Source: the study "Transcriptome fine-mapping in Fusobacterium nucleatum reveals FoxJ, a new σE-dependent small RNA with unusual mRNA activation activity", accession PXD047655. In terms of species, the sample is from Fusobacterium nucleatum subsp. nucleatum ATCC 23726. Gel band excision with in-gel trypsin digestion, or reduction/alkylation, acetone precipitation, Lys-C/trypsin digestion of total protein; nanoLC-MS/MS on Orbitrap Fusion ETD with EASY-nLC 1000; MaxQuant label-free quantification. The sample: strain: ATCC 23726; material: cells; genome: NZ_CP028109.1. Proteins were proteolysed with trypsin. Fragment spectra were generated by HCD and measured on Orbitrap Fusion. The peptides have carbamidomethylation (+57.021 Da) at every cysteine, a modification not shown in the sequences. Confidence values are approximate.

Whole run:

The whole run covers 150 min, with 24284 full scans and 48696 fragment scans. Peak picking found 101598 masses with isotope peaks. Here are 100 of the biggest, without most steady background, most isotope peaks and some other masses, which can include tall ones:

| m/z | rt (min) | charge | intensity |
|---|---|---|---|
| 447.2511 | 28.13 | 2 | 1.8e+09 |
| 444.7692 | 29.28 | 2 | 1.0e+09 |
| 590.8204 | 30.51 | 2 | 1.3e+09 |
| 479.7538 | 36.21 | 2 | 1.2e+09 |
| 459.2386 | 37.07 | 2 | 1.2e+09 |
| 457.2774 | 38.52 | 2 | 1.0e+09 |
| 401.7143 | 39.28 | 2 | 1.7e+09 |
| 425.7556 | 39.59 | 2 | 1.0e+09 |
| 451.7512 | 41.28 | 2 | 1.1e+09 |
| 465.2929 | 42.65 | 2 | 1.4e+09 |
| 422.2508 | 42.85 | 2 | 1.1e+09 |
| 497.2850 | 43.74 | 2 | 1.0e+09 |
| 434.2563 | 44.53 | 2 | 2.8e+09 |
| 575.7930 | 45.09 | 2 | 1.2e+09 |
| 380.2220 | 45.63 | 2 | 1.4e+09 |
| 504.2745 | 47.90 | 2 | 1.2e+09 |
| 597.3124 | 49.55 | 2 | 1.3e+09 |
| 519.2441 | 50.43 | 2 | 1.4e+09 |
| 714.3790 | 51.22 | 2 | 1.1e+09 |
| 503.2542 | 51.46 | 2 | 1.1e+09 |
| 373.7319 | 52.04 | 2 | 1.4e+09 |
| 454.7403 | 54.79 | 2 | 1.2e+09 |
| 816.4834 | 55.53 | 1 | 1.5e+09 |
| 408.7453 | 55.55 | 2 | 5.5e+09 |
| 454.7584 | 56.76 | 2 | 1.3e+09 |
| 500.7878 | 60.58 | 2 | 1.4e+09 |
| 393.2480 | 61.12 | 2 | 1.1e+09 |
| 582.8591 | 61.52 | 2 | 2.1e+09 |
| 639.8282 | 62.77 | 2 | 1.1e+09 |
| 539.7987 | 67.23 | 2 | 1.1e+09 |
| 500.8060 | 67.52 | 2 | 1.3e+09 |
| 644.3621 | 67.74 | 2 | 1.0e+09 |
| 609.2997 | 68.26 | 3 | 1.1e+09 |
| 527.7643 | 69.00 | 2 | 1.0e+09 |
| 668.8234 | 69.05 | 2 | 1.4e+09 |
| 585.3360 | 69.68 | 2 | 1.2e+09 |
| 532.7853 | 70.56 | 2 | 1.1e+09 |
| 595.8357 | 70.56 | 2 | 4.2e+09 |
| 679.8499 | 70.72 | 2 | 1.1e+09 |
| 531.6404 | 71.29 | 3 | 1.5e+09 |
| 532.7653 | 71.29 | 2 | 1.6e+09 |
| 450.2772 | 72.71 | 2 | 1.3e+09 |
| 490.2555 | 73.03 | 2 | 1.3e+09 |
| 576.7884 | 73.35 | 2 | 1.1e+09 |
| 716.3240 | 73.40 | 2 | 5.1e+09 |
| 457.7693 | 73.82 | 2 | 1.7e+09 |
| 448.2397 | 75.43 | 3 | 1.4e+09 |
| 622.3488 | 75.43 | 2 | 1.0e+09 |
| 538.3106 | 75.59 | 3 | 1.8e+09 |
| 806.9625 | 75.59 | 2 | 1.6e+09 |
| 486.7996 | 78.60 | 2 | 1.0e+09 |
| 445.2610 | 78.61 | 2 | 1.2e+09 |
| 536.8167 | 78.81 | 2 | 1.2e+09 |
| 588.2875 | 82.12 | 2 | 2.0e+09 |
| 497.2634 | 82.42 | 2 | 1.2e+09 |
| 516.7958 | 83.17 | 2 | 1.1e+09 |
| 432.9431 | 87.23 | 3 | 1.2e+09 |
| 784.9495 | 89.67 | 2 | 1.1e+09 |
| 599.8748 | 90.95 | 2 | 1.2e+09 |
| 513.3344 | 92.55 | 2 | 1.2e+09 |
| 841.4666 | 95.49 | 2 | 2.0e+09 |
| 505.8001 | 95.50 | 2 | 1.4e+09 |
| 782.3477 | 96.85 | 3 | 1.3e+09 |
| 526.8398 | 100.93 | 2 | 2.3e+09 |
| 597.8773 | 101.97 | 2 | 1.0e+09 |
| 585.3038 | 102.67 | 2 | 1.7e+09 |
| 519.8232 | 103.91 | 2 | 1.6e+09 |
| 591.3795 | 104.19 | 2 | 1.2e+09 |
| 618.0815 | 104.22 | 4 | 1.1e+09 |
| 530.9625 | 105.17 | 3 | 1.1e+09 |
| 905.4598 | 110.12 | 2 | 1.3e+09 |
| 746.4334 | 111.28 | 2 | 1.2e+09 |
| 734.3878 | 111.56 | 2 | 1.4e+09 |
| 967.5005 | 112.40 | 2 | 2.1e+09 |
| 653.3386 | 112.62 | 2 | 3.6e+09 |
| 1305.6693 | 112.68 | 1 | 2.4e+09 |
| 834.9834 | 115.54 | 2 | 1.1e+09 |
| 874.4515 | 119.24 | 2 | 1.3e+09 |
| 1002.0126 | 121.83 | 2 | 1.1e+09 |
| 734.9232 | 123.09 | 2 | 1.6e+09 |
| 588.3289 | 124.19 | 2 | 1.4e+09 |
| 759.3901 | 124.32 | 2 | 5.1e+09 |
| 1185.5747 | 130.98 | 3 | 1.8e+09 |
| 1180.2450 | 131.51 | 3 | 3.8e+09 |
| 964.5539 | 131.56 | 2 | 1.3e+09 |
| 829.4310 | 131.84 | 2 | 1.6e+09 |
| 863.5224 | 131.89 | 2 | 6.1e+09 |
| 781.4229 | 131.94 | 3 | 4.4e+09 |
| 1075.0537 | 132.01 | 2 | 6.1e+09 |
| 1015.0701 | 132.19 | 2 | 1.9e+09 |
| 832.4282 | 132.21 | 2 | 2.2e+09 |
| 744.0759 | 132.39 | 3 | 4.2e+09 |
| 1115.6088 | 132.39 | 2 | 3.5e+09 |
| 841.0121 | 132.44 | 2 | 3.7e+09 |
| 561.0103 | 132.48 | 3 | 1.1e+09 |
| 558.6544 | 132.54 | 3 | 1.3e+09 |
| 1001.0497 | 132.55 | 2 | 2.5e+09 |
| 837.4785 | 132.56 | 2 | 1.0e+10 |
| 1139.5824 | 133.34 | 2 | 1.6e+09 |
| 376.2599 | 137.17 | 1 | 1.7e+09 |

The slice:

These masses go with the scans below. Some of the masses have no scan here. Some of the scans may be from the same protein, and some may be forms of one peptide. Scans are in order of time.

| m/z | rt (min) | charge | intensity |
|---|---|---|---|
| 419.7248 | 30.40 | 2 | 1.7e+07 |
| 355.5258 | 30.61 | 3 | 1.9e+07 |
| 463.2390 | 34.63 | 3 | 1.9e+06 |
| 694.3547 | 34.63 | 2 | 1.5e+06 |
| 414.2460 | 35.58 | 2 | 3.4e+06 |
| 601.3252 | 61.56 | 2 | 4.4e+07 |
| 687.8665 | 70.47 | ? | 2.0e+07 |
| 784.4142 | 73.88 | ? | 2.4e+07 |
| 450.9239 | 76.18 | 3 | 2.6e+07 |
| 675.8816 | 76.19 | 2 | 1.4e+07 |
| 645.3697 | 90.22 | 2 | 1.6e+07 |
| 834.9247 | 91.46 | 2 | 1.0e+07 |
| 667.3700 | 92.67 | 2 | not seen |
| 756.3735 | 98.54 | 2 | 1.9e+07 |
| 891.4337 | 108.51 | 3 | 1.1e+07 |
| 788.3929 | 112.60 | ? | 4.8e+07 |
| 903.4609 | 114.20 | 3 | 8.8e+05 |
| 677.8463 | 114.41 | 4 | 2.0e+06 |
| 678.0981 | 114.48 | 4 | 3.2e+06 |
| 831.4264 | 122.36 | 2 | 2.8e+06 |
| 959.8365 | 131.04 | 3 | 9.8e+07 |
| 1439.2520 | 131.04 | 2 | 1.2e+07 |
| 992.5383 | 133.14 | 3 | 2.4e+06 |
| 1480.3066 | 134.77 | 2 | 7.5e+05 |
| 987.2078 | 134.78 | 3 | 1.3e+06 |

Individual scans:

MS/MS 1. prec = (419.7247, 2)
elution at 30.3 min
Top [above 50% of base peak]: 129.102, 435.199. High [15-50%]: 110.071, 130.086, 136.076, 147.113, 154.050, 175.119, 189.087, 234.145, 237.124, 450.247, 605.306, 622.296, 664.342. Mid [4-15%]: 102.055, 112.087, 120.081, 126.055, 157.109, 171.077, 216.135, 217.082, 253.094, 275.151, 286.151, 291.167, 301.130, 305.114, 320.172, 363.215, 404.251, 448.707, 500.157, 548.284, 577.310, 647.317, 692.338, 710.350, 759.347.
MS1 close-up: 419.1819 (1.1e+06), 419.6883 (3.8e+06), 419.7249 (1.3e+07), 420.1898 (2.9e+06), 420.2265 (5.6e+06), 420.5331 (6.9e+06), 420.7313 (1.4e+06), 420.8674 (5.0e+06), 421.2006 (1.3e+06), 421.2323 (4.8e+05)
Fragment annotation: 147.113 is y1 | 234.145 is y2 | 291.167 is y3 | 404.251 is y4 | 320.172 is b2 | 435.199 is b3 | 548.284 is b4 | 605.306 is b5 | 692.338 is b6 | 129.102 is y1-H2O | 130.086 is y1-NH3 | 216.135 is y2-H2O | 577.310 is a5 | 664.342 is a6 | 112.087 is immonium R-NH3 | 136.076 is immonium Y
What it could be:
1. RYDIGSK 99%
Protein: UTP--glucose-1-phosphate uridylyltransferase (galU, D5REW6)

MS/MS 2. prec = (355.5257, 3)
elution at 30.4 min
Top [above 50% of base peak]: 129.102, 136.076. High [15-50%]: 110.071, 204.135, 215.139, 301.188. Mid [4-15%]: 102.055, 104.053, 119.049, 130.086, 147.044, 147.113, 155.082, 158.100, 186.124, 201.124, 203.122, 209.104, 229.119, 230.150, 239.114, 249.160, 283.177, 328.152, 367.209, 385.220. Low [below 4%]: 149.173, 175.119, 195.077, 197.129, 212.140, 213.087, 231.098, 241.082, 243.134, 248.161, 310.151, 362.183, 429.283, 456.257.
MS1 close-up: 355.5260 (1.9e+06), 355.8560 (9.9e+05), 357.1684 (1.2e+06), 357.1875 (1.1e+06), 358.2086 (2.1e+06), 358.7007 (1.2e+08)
Fragment annotation: 147.113 is y1 | 204.135 is y2 | 301.188 is y3 | 429.283 is y4 | 129.102 is y1-H2O | 130.086 is y1-NH3 | 186.124 is y2-H2O | 283.177 is y3-H2O | 249.160 is a2 | 155.082 is int(PG) | 212.140 is int(TK-H2O) | 213.087 is int(ET-H2O) | 215.139 is int(LE-CO) | 230.150 is int(TK) | 231.098 is int(ET) | 243.134 is int(LE) | 102.055 is immonium E | 136.076 is immonium Y
What it could be:
1. YLEETKPGK 98%
Protein: UTP--glucose-1-phosphate uridylyltransferase (galU, D5REW6)

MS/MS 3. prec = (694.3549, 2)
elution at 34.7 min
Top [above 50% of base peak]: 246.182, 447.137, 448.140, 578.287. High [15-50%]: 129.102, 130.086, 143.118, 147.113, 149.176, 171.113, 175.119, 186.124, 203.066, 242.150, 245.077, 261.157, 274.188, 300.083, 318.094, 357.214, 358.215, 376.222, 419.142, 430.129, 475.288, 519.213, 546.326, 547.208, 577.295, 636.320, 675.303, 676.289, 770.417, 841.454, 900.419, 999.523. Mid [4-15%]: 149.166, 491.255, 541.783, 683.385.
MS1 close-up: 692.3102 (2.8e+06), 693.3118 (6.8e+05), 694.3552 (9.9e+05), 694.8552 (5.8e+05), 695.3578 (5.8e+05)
Fragment annotation: 147.113 is y1 | 376.222 is y4 | 475.288 is y5 | 546.326 is y6 | 683.385 is y7 | 770.417 is y8 | 841.454 is y9 | 999.523 is y11 | 171.113 is b2 | 242.150 is b3 | 129.102 is y1-H2O | 130.086 is y1-NH3 | 491.255 is y11-H2O(2+) | 143.118 is a2
What it could be:
1. GLAM(ox)GTASHAVGTAK 99%
Protein: LrgB-like protein (lrgB, D5REK9)

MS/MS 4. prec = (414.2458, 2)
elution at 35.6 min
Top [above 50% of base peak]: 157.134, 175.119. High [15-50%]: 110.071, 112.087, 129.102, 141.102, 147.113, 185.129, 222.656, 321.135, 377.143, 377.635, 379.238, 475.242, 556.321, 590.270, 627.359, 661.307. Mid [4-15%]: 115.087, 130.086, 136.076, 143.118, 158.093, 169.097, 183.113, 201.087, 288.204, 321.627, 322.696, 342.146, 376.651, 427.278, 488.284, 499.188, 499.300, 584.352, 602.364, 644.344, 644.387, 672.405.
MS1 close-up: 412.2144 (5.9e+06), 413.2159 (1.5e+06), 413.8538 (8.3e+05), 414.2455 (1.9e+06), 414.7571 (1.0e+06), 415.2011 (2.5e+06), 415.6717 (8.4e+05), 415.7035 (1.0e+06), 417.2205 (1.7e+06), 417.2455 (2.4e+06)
Fragment annotation: nothing assigned
What it could be: unassigned

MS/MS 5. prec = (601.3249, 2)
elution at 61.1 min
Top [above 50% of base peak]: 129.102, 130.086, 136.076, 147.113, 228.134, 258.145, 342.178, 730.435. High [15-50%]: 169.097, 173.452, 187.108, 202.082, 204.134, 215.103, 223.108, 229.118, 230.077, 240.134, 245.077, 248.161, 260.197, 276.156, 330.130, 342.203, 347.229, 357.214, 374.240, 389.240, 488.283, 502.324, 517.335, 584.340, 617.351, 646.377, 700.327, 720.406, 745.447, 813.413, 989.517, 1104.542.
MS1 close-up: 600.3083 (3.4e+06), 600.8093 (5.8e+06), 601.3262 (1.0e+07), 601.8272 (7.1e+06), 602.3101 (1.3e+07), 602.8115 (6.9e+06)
Fragment annotation: 147.113 is y1 | 276.156 is y2 | 389.240 is y3 | 502.324 is y4 | 617.351 is y5 | 730.435 is y6 | 230.077 is b2 | 700.327 is b6 | 813.413 is b7 | 129.102 is y1-H2O | 130.086 is y1-NH3 | 258.145 is y2-H2O | 202.082 is a2 | 342.203 is int(LDL) | 357.214 is int(KLD)
What it could be:
1. NDNKLDLLEK 99%
Protein: UTP--glucose-1-phosphate uridylyltransferase (galU, D5REW6)
Probably co-isolated: VDDEVEGIVTK (2+), giving 215.103 is b2 | 248.161 is y2 | 330.130 is b3 | 347.229 is y3 | 517.335 is y5 | 646.377 is y6 | 745.447 is y7 | 989.517 is y9 | 1104.542 is y10

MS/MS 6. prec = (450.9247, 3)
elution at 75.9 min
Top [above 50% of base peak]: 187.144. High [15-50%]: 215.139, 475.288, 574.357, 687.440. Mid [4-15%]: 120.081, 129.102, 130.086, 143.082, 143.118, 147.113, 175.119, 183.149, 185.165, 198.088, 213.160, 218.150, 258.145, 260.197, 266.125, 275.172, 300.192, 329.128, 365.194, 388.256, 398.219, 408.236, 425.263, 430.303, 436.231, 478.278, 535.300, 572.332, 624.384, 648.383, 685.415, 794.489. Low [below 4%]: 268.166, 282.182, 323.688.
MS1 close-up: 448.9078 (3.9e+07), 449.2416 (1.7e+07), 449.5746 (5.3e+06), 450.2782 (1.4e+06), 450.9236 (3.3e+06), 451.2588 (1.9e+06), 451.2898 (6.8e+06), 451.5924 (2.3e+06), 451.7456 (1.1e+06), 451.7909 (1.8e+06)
Fragment annotation: 147.113 is y1 | 260.197 is y2 | 430.303 is y4 | 624.384 is y6 | 794.489 is y8 | 408.236 is y12(3+) | 129.102 is y1-H2O | 130.086 is y1-NH3 | 198.088 is b2-H2O | 329.128 is b3-H2O
What it could be:
1. QSMPLGLGHAVLK 90%
Protein: UTP--glucose-1-phosphate uridylyltransferase (galU, D5REW6)

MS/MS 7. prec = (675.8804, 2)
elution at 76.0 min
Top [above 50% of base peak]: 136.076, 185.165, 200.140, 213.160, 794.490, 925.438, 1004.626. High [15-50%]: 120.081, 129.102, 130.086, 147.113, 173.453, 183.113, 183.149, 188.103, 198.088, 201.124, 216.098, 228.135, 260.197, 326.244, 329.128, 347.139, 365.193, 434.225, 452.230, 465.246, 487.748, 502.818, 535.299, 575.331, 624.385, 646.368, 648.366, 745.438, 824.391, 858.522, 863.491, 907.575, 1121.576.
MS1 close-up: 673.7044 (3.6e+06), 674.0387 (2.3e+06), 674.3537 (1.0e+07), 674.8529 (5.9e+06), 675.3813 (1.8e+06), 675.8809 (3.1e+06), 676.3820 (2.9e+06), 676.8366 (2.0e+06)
Same neutral mass as scan 6, in a different charge state and at about the same time. The peaks in common include scan 6's y1, y2, y6 and y8.
Fragment annotation: 147.113 is y1 | 260.197 is y2 | 624.385 is y6 | 794.490 is y8 | 907.575 is y9 | 1004.626 is y10 | 502.818 is y10(2+) | 216.098 is b2 | 347.139 is b3 | 129.102 is y1-H2O | 130.086 is y1-NH3 | 198.088 is b2-H2O | 329.128 is b3-H2O | 452.230 is b9-H2O(2+) | 487.748 is b10-H2O(2+) | 188.103 is a2 | 228.135 is int(GLG) | 365.193 is int(GLGH) | 575.331 is int(PLGLGH)
What it could be:
1. QSMPLGLGHAVLK 99%
Protein: UTP--glucose-1-phosphate uridylyltransferase (galU, D5REW6)

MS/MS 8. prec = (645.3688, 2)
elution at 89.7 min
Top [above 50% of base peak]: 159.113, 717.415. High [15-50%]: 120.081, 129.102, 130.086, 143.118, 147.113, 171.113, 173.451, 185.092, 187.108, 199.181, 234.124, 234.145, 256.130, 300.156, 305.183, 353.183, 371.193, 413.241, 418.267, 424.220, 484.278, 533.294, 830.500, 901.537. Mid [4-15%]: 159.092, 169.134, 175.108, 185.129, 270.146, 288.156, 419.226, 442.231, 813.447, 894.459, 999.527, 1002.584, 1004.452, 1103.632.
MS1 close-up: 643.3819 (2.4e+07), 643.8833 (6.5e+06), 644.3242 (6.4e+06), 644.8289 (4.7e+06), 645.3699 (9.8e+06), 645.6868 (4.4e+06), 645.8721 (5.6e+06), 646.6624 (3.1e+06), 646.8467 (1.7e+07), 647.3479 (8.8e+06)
Fragment annotation: 147.113 is y1 | 234.145 is y2 | 305.183 is y3 | 418.267 is y4 | 533.294 is y5 | 717.415 is y7 | 830.500 is y8 | 901.537 is y9 | 1002.584 is y10 | 1103.632 is y11 | 187.108 is b2 | 288.156 is b3 | 129.102 is y1-H2O | 130.086 is y1-NH3 | 270.146 is b3-H2O | 371.193 is b4-H2O | 442.231 is b5-H2O | 159.113 is a2 | 185.129 is int(AI) | 300.156 is int(ALD) | 413.241 is int(IALD)
What it could be:
1. SVTTAIALDIASK 99%
Protein: LrgB-like protein (lrgB, D5REK9)

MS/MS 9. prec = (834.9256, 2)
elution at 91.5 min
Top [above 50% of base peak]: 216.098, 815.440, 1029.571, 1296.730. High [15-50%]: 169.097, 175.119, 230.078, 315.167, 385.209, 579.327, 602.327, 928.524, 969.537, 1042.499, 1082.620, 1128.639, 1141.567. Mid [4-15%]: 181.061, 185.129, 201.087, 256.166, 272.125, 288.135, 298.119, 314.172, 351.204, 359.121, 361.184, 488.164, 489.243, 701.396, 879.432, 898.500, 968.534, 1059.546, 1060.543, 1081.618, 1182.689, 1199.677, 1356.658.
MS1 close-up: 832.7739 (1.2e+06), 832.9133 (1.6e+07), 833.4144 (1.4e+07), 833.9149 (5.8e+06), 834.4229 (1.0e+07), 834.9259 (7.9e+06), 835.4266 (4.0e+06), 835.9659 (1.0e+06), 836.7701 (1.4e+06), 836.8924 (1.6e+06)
Fragment annotation: 175.119 is y1 | 968.534 is y8 | 1081.618 is y9 | 230.078 is b2 | 359.121 is b3 | 488.164 is b4 | 969.537 is y8 13C | 1082.620 is y9 13C
What it could be:
1. DNEEVLAYNFIGKR picked at isotope +1 85%
Protein: UTP--glucose-1-phosphate uridylyltransferase (galU, D5REW6)

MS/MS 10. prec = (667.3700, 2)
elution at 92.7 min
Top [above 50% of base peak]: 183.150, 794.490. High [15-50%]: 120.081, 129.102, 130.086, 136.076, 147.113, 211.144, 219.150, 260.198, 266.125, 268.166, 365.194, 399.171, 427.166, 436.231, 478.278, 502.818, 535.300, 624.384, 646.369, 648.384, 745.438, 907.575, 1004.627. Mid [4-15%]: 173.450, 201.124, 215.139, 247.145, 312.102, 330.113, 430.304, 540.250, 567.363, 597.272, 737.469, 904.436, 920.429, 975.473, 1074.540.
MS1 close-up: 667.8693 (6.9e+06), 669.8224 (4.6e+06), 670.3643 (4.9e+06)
Relative to scan 7, the neutral mass is about 17.02 Da lighter. The peaks in common include that scan's y1, y2, y6, y8, y9, y10 and y10(2+). Shifted by that mass: that scan's b3 to 330.113.
Fragment annotation: 147.113 is y1 | 260.198 is y2 | 430.304 is y4 | 567.363 is y5 | 624.384 is y6 | 737.469 is y7 | 794.490 is y8 | 907.575 is y9 | 1004.627 is y10 | 502.818 is y10(2+) | 330.113 is b3 | 427.166 is b4 | 540.250 is b5 | 597.272 is b6 | 904.436 is b9 | 975.473 is b10 | 1074.540 is b11 | 129.102 is y1-H2O | 130.086 is y1-NH3 | 312.102 is b3-H2O | 399.171 is a4 | 183.150 is int(PL-CO) | 211.144 is int(PL) | 266.125 is int(GHA) | 268.166 is int(PLG) | 365.194 is int(GLGH)
What it could be:
1. (pyro)-QSMPLGLGHAVLK 99%
Protein: UTP--glucose-1-phosphate uridylyltransferase (galU, D5REW6)

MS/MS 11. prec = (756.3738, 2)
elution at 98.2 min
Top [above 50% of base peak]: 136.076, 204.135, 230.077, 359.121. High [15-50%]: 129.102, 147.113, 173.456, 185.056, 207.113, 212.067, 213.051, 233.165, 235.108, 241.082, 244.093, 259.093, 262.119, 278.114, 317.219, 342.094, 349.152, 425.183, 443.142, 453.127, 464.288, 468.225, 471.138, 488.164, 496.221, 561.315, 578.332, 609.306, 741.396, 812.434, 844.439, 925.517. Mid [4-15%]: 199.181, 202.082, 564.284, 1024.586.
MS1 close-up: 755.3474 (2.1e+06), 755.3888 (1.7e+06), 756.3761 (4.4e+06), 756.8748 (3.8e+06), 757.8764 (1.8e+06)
Fragment annotation: 147.113 is y1 | 204.135 is y2 | 317.219 is y3 | 464.288 is y4 | 578.332 is y5 | 741.396 is y6 | 812.434 is y7 | 925.517 is y8 | 1024.586 is y9 | 230.077 is b2 | 359.121 is b3 | 488.164 is b4 | 129.102 is y1-H2O | 212.067 is b2-H2O | 213.051 is b2-NH3 | 342.094 is b3-NH3 | 471.138 is b4-NH3 | 202.082 is a2 | 207.113 is int(AY-CO) | 235.108 is int(AY) | 241.082 is int(EE-H2O) | 244.093 is int(NE) | 259.093 is int(EE) | 262.119 is int(NF) | 278.114 is int(YN) | 349.152 is int(AYN) | 425.183 is int(YNF) | 496.221 is int(AYNF) | 136.076 is immonium Y
What it could be:
1. DNEEVLAYNFIGK 99%
Protein: UTP--glucose-1-phosphate uridylyltransferase (galU, D5REW6)

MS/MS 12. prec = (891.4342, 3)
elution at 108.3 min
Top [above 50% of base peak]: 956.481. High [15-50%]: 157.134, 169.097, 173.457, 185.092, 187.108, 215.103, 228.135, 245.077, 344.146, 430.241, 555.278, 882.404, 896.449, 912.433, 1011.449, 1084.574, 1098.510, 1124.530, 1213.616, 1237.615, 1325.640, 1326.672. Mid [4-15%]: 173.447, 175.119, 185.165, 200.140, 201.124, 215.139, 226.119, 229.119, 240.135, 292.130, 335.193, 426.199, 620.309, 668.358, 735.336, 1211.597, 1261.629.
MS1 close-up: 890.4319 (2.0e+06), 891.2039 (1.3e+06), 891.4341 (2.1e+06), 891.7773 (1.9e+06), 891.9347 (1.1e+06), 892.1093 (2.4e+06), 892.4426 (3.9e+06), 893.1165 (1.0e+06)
Fragment annotation: 175.119 is y1 | 430.241 is y4 | 956.481 is y9 | 1084.574 is y10 | 1213.616 is y11 | 215.103 is b2 | 344.146 is b3 | 187.108 is a2
What it could be:
1. VDETTYQMLDFLEKPSVNEAPSR picked at isotope +3 90%
Protein: UTP--glucose-1-phosphate uridylyltransferase (galU, D5REW6)

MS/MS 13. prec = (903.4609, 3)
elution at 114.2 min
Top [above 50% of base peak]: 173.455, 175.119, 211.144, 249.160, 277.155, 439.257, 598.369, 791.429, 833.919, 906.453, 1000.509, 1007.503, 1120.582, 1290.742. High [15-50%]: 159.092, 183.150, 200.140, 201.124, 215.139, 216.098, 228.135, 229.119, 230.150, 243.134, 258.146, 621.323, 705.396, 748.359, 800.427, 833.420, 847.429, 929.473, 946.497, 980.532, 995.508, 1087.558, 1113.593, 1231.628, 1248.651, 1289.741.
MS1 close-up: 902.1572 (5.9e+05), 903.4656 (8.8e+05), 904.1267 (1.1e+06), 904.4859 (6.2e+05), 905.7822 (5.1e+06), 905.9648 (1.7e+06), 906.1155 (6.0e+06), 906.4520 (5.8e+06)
Fragment annotation: 175.119 is y1 | 621.323 is y5 | 791.429 is y7 | 906.453 is y8 | 1007.503 is y9 | 1120.582 is y10 | 1248.651 is y11 | 277.155 is b2 | 1231.628 is y11-NH3 | 249.160 is a2
What it could be:
1. YLEETKPGKN(deam)GEIQLTDGILAMMR 65%
Protein: UTP--glucose-1-phosphate uridylyltransferase (galU, D5REW6), if the peptide is right

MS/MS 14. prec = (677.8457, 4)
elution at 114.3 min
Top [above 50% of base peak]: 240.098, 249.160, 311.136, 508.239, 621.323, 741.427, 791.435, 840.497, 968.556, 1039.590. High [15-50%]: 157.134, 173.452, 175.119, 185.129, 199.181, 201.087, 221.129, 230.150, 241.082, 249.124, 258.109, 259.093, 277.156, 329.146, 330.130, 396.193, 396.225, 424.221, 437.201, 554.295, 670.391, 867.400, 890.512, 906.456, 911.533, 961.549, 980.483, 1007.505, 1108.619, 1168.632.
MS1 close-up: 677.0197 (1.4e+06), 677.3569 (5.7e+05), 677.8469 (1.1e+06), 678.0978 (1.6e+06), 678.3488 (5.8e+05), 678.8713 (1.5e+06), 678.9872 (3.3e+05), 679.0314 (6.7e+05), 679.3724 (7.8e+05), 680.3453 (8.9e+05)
Fragment annotation: 175.119 is y1 | 437.201 is y3 | 508.239 is y4 | 621.323 is y5 | 791.435 is y7 | 906.456 is y8 | 1007.505 is y9 | 277.156 is b2 | 249.160 is a2
What it could be:
1. YLEETKPGKN(deam)GEIQLTDGILAMMR 80%
2. YLEETKPGKNGEIQ(deam)LTDGILAMMR 5%
Protein: UTP--glucose-1-phosphate uridylyltransferase (galU, D5REW6)

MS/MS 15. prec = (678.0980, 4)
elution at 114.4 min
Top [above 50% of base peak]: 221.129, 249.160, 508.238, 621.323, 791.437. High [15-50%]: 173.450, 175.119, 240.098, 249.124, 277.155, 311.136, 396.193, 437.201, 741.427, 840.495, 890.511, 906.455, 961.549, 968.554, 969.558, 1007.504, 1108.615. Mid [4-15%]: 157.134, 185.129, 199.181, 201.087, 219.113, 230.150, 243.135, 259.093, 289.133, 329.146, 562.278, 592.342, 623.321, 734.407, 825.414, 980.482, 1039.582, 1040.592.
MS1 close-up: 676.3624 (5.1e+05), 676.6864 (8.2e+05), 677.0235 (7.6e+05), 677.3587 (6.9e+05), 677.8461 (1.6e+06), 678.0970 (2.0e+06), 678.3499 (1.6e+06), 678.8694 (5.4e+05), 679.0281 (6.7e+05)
Fragment annotation: 175.119 is y1 | 437.201 is y3 | 508.238 is y4 | 621.323 is y5 | 734.407 is y6 | 906.455 is y8 | 1007.504 is y9 | 277.155 is b2 | 289.133 is y2-NH3 | 249.160 is a2 | 157.134 is int(LA-CO) | 185.129 is int(LA) | 230.150 is int(TK) | 243.135 is int(LE) | 259.093 is int(EE)
What it could be:
1. YLEETKPGKN(deam)GEIQLTDGILAMMR picked at isotope +1 80%
2. YLEETKPGKNGEIQ(deam)LTDGILAMMR picked at isotope +1 5%
Protein: UTP--glucose-1-phosphate uridylyltransferase (galU, D5REW6)

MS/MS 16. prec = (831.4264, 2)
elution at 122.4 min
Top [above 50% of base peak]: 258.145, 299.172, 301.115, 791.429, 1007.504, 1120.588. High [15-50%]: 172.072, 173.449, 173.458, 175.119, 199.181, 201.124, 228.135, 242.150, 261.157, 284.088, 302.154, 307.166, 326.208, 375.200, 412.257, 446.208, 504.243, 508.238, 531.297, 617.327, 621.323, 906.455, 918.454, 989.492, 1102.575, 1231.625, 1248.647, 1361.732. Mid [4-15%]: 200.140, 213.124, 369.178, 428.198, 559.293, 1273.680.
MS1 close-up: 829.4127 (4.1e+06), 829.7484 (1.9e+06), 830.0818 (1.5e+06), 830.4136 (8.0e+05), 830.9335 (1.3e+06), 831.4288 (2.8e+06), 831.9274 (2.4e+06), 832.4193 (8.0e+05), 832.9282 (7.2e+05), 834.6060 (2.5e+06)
Fragment annotation: 175.119 is y1 | 508.238 is y4 | 621.323 is y5 | 791.429 is y7 | 906.455 is y8 | 1007.504 is y9 | 1120.588 is y10 | 1248.647 is y11 | 1361.732 is y12 | 172.072 is b2 | 301.115 is b3 | 989.492 is y9-H2O | 1102.575 is y10-H2O | 1231.625 is y11-NH3 | 284.088 is b3-NH3 | 242.150 is int(IQ)
What it could be:
1. NGEIQLTDGILAMMR 90%
Protein: UTP--glucose-1-phosphate uridylyltransferase (galU, D5REW6)

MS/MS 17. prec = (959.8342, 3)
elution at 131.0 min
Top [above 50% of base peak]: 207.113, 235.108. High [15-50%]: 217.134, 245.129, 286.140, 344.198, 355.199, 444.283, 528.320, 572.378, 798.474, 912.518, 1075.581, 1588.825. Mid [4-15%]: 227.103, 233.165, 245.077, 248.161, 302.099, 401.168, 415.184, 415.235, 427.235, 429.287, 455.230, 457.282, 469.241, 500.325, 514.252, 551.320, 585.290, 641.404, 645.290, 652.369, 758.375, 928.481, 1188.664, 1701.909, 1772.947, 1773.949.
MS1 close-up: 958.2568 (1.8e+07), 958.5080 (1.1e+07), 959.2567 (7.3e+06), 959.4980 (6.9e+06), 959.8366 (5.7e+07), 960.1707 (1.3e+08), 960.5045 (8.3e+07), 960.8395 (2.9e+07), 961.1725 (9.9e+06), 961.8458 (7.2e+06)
Fragment annotation: 248.161 is y2 | 444.283 is y4 | 572.378 is y5 | 798.474 is y7 | 912.518 is y8 | 1075.581 is y9 | 1188.664 is y10 | 1588.825 is y14 | 1701.909 is y15 | 1772.947 is y16 | 235.108 is b2 | 207.113 is a2 | 217.134 is int(PF-CO) | 227.103 is int(EP) | 245.077 is int(DE) | 245.129 is int(PF) | 286.140 is int(IGD) | 302.099 is int(GDE) | 344.198 is int(PFV) | 355.199 is int(PEK) | 401.168 is int(LGDD) | 415.184 is int(IGDE) | 457.282 is int(PFVI) | 469.241 is int(NPEK) | 528.320 is int(PFVIA) | 551.320 is int(PEKPV) | 641.404 is int(PFVIAL) | 652.369 is int(PEKPVT) | 1773.949 is y16 13C
What it could be:
1. SFIGDEPFVIALGDDIIYNPEKPVTK 90%
Protein: UTP--glucose-1-phosphate uridylyltransferase (galU, D5REW6)

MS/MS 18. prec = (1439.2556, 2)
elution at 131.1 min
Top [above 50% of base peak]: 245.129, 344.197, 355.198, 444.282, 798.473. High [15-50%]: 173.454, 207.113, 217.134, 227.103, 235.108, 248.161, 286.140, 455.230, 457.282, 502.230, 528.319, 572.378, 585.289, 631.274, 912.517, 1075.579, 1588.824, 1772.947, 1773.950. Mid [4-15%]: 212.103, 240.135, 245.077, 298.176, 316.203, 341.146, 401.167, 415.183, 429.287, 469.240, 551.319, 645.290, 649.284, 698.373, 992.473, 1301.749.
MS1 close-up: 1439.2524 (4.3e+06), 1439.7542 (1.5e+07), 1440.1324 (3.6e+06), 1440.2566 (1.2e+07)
Same neutral mass as scan 17, at another charge and at about the same time. The peaks in common include scan 17's y2, y4, y5, y7, y8, y9, y14 and y16.
Fragment annotation: 248.161 is y2 | 444.282 is y4 | 572.378 is y5 | 798.473 is y7 | 912.517 is y8 | 1075.579 is y9 | 1301.749 is y11 | 1588.824 is y14 | 1772.947 is y16 | 235.108 is b2 | 649.284 is b6 | 992.473 is b9 | 502.230 is b5-H2O | 631.274 is b6-H2O | 207.113 is a2 | 212.103 is int(NP) | 217.134 is int(PF-CO) | 227.103 is int(EP) | 245.077 is int(DE) | 245.129 is int(PF) | 286.140 is int(IGD) | 298.176 is int(PVT) | 341.146 is int(NPE) | 344.197 is int(PFV) | 355.198 is int(PEK) | 401.167 is int(LGDD) | 415.183 is int(IGDE) | 457.282 is int(PFVI) | 469.240 is int(NPEK) | 528.319 is int(PFVIA) | 551.319 is int(PEKPV) | 1773.950 is y16 13C
What it could be:
1. SFIGDEPFVIALGDDIIYNPEKPVTK 90%
Protein: UTP--glucose-1-phosphate uridylyltransferase (galU, D5REW6)

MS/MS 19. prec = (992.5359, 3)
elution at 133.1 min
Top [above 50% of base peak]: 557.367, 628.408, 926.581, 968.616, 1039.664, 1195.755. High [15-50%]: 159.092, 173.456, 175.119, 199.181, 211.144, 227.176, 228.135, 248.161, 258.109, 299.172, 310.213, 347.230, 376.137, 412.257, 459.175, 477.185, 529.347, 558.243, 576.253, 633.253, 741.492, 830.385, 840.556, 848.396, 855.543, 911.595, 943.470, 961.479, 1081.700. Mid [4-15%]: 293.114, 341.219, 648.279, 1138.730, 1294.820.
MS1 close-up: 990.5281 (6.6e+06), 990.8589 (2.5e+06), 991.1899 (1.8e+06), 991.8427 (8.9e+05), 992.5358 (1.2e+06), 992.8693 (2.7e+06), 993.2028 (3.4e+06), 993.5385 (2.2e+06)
Fragment annotation: 248.161 is y2 | 347.230 is y3 | 557.367 is y5 | 628.408 is y6 | 741.492 is y7 | 840.556 is y8 | 911.595 is y9 | 968.616 is y10 | 1081.700 is y11 | 648.279 is b5 | 848.396 is b7 | 961.479 is b8 | 830.385 is b7-H2O | 943.470 is b8-H2O | 199.181 is int(LI-CO) | 211.144 is int(IP) | 227.176 is int(LI) | 228.135 is int(GAV) | 258.109 is int(QE) | 310.213 is int(PLV) | 341.219 is int(GIIG) | 376.137 is int(PMM(ox)) | 477.185 is int(PMM(ox)T) | 576.253 is int(PMM(ox)TV) | 159.092 is immonium W
What it could be:
1. FGWQESLIPMM(ox)TVSTGIIGAVIAPLVTK 45%
2. FGWQESLIPM(ox)MTVSTGIIGAVIAPLVTK 45%
Protein: LrgB-like protein (lrgB, D5REK9)
Probably co-isolated: DASQENPTFDGDIYEVGVIANIVQIIR (3+), giving 175.119 is y1 | 529.347 is y4 | 855.543 is y7 | 926.581 is y8 | 1039.664 is y9 | 1138.730 is y10 | 1195.755 is y11 | 1294.820 is y12

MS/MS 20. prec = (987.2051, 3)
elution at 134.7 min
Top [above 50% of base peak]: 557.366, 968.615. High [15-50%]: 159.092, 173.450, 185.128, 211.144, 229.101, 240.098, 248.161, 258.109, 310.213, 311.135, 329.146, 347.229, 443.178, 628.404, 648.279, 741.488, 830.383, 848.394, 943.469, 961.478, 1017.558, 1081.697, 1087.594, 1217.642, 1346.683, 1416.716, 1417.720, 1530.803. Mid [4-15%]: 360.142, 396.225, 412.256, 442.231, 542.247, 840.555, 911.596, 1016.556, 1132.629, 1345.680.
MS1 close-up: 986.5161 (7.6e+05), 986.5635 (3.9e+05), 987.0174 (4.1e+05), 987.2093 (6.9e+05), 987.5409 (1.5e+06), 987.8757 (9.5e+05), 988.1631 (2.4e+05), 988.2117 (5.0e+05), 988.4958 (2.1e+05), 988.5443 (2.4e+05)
Fragment annotation: 248.161 is y2 | 347.229 is y3 | 557.366 is y5 | 628.404 is y6 | 741.488 is y7 | 840.555 is y8 | 911.596 is y9 | 968.615 is y10 | 1081.697 is y11 | 648.279 is b5 | 848.394 is b7 | 961.478 is b8 | 830.383 is b7-H2O | 943.469 is b8-H2O | 185.128 is int(IA) | 211.144 is int(IP) | 229.101 is int(PM) | 310.213 is int(PLV) | 360.142 is int(PMM) | 159.092 is immonium W
What it could be:
1. FGWQESLIPMMTVSTGIIGAVIAPLVTK 90%
Protein: LrgB-like protein (lrgB, D5REK9)
Probably co-isolated: EQAIIAEEAGAVAVMALER (2+), giving 258.109 is b2 | 329.146 is b3 | 442.231 is b4 | 1016.556 is y10 | 1087.594 is y11 | 1345.680 is y13 | 1416.716 is y14

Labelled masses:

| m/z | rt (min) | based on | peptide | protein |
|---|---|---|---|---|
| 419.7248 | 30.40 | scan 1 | RYDIGSK | galU |
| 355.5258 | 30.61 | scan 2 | YLEETKPGK | galU |
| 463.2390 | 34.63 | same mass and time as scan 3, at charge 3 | GLAM(ox)GTASHAVGTAK | lrgB |
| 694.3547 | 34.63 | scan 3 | GLAM(ox)GTASHAVGTAK | lrgB |
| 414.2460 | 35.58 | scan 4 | unlabelled | - |
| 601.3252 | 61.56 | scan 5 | NDNKLDLLEK | galU |
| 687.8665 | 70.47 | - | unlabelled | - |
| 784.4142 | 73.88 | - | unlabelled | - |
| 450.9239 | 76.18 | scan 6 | QSMPLGLGHAVLK | galU |
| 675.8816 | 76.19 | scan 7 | QSMPLGLGHAVLK | galU |
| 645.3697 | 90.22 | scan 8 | SVTTAIALDIASK | lrgB |
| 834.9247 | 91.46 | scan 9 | DNEEVLAYNFIGKR picked at isotope +1 | galU |
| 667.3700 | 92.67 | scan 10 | (pyro)-QSMPLGLGHAVLK | galU |
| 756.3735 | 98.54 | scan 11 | DNEEVLAYNFIGK | galU |
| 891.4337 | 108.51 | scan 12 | VDETTYQMLDFLEKPSVNEAPSR picked at isotope +3 | galU |
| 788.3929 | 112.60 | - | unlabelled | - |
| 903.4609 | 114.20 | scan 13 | YLEETKPGKN(deam)GEIQLTDGILAMMR (uncertain) | galU, if the peptide is right |
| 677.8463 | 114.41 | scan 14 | YLEETKPGKN(deam)GEIQLTDGILAMMR (uncertain) | galU |
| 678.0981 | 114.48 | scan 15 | YLEETKPGKN(deam)GEIQLTDGILAMMR picked at isotope +1 (uncertain) | galU |
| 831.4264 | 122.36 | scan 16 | NGEIQLTDGILAMMR | galU |
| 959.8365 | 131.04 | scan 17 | SFIGDEPFVIALGDDIIYNPEKPVTK | galU |
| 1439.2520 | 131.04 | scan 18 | SFIGDEPFVIALGDDIIYNPEKPVTK | galU |
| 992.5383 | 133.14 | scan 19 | FGWQESLIPMM(ox)TVSTGIIGAVIAPLVTK (site uncertain) | lrgB |
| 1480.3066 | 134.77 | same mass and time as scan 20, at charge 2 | FGWQESLIPMMTVSTGIIGAVIAPLVTK | lrgB |
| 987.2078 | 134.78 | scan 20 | FGWQESLIPMMTVSTGIIGAVIAPLVTK | lrgB |

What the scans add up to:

- Scans 1, 2, 5, 6, 7, 9, 10, 11, 12, 14, 15, 16, 17 and 18: 10 peptides of UTP--glucose-1-phosphate uridylyltransferase (galU, D5REW6). These scans cover residues 87-96, 111-123, 126-151, 187-209 and 225-268 of its 301 residues. Scan 13 may belong here too.
- Scans 3, 8, 19 and 20: 3 peptides of LrgB-like protein (lrgB, D5REK9). These scans cover residues 135-175 and 184-198 of its 235 residues.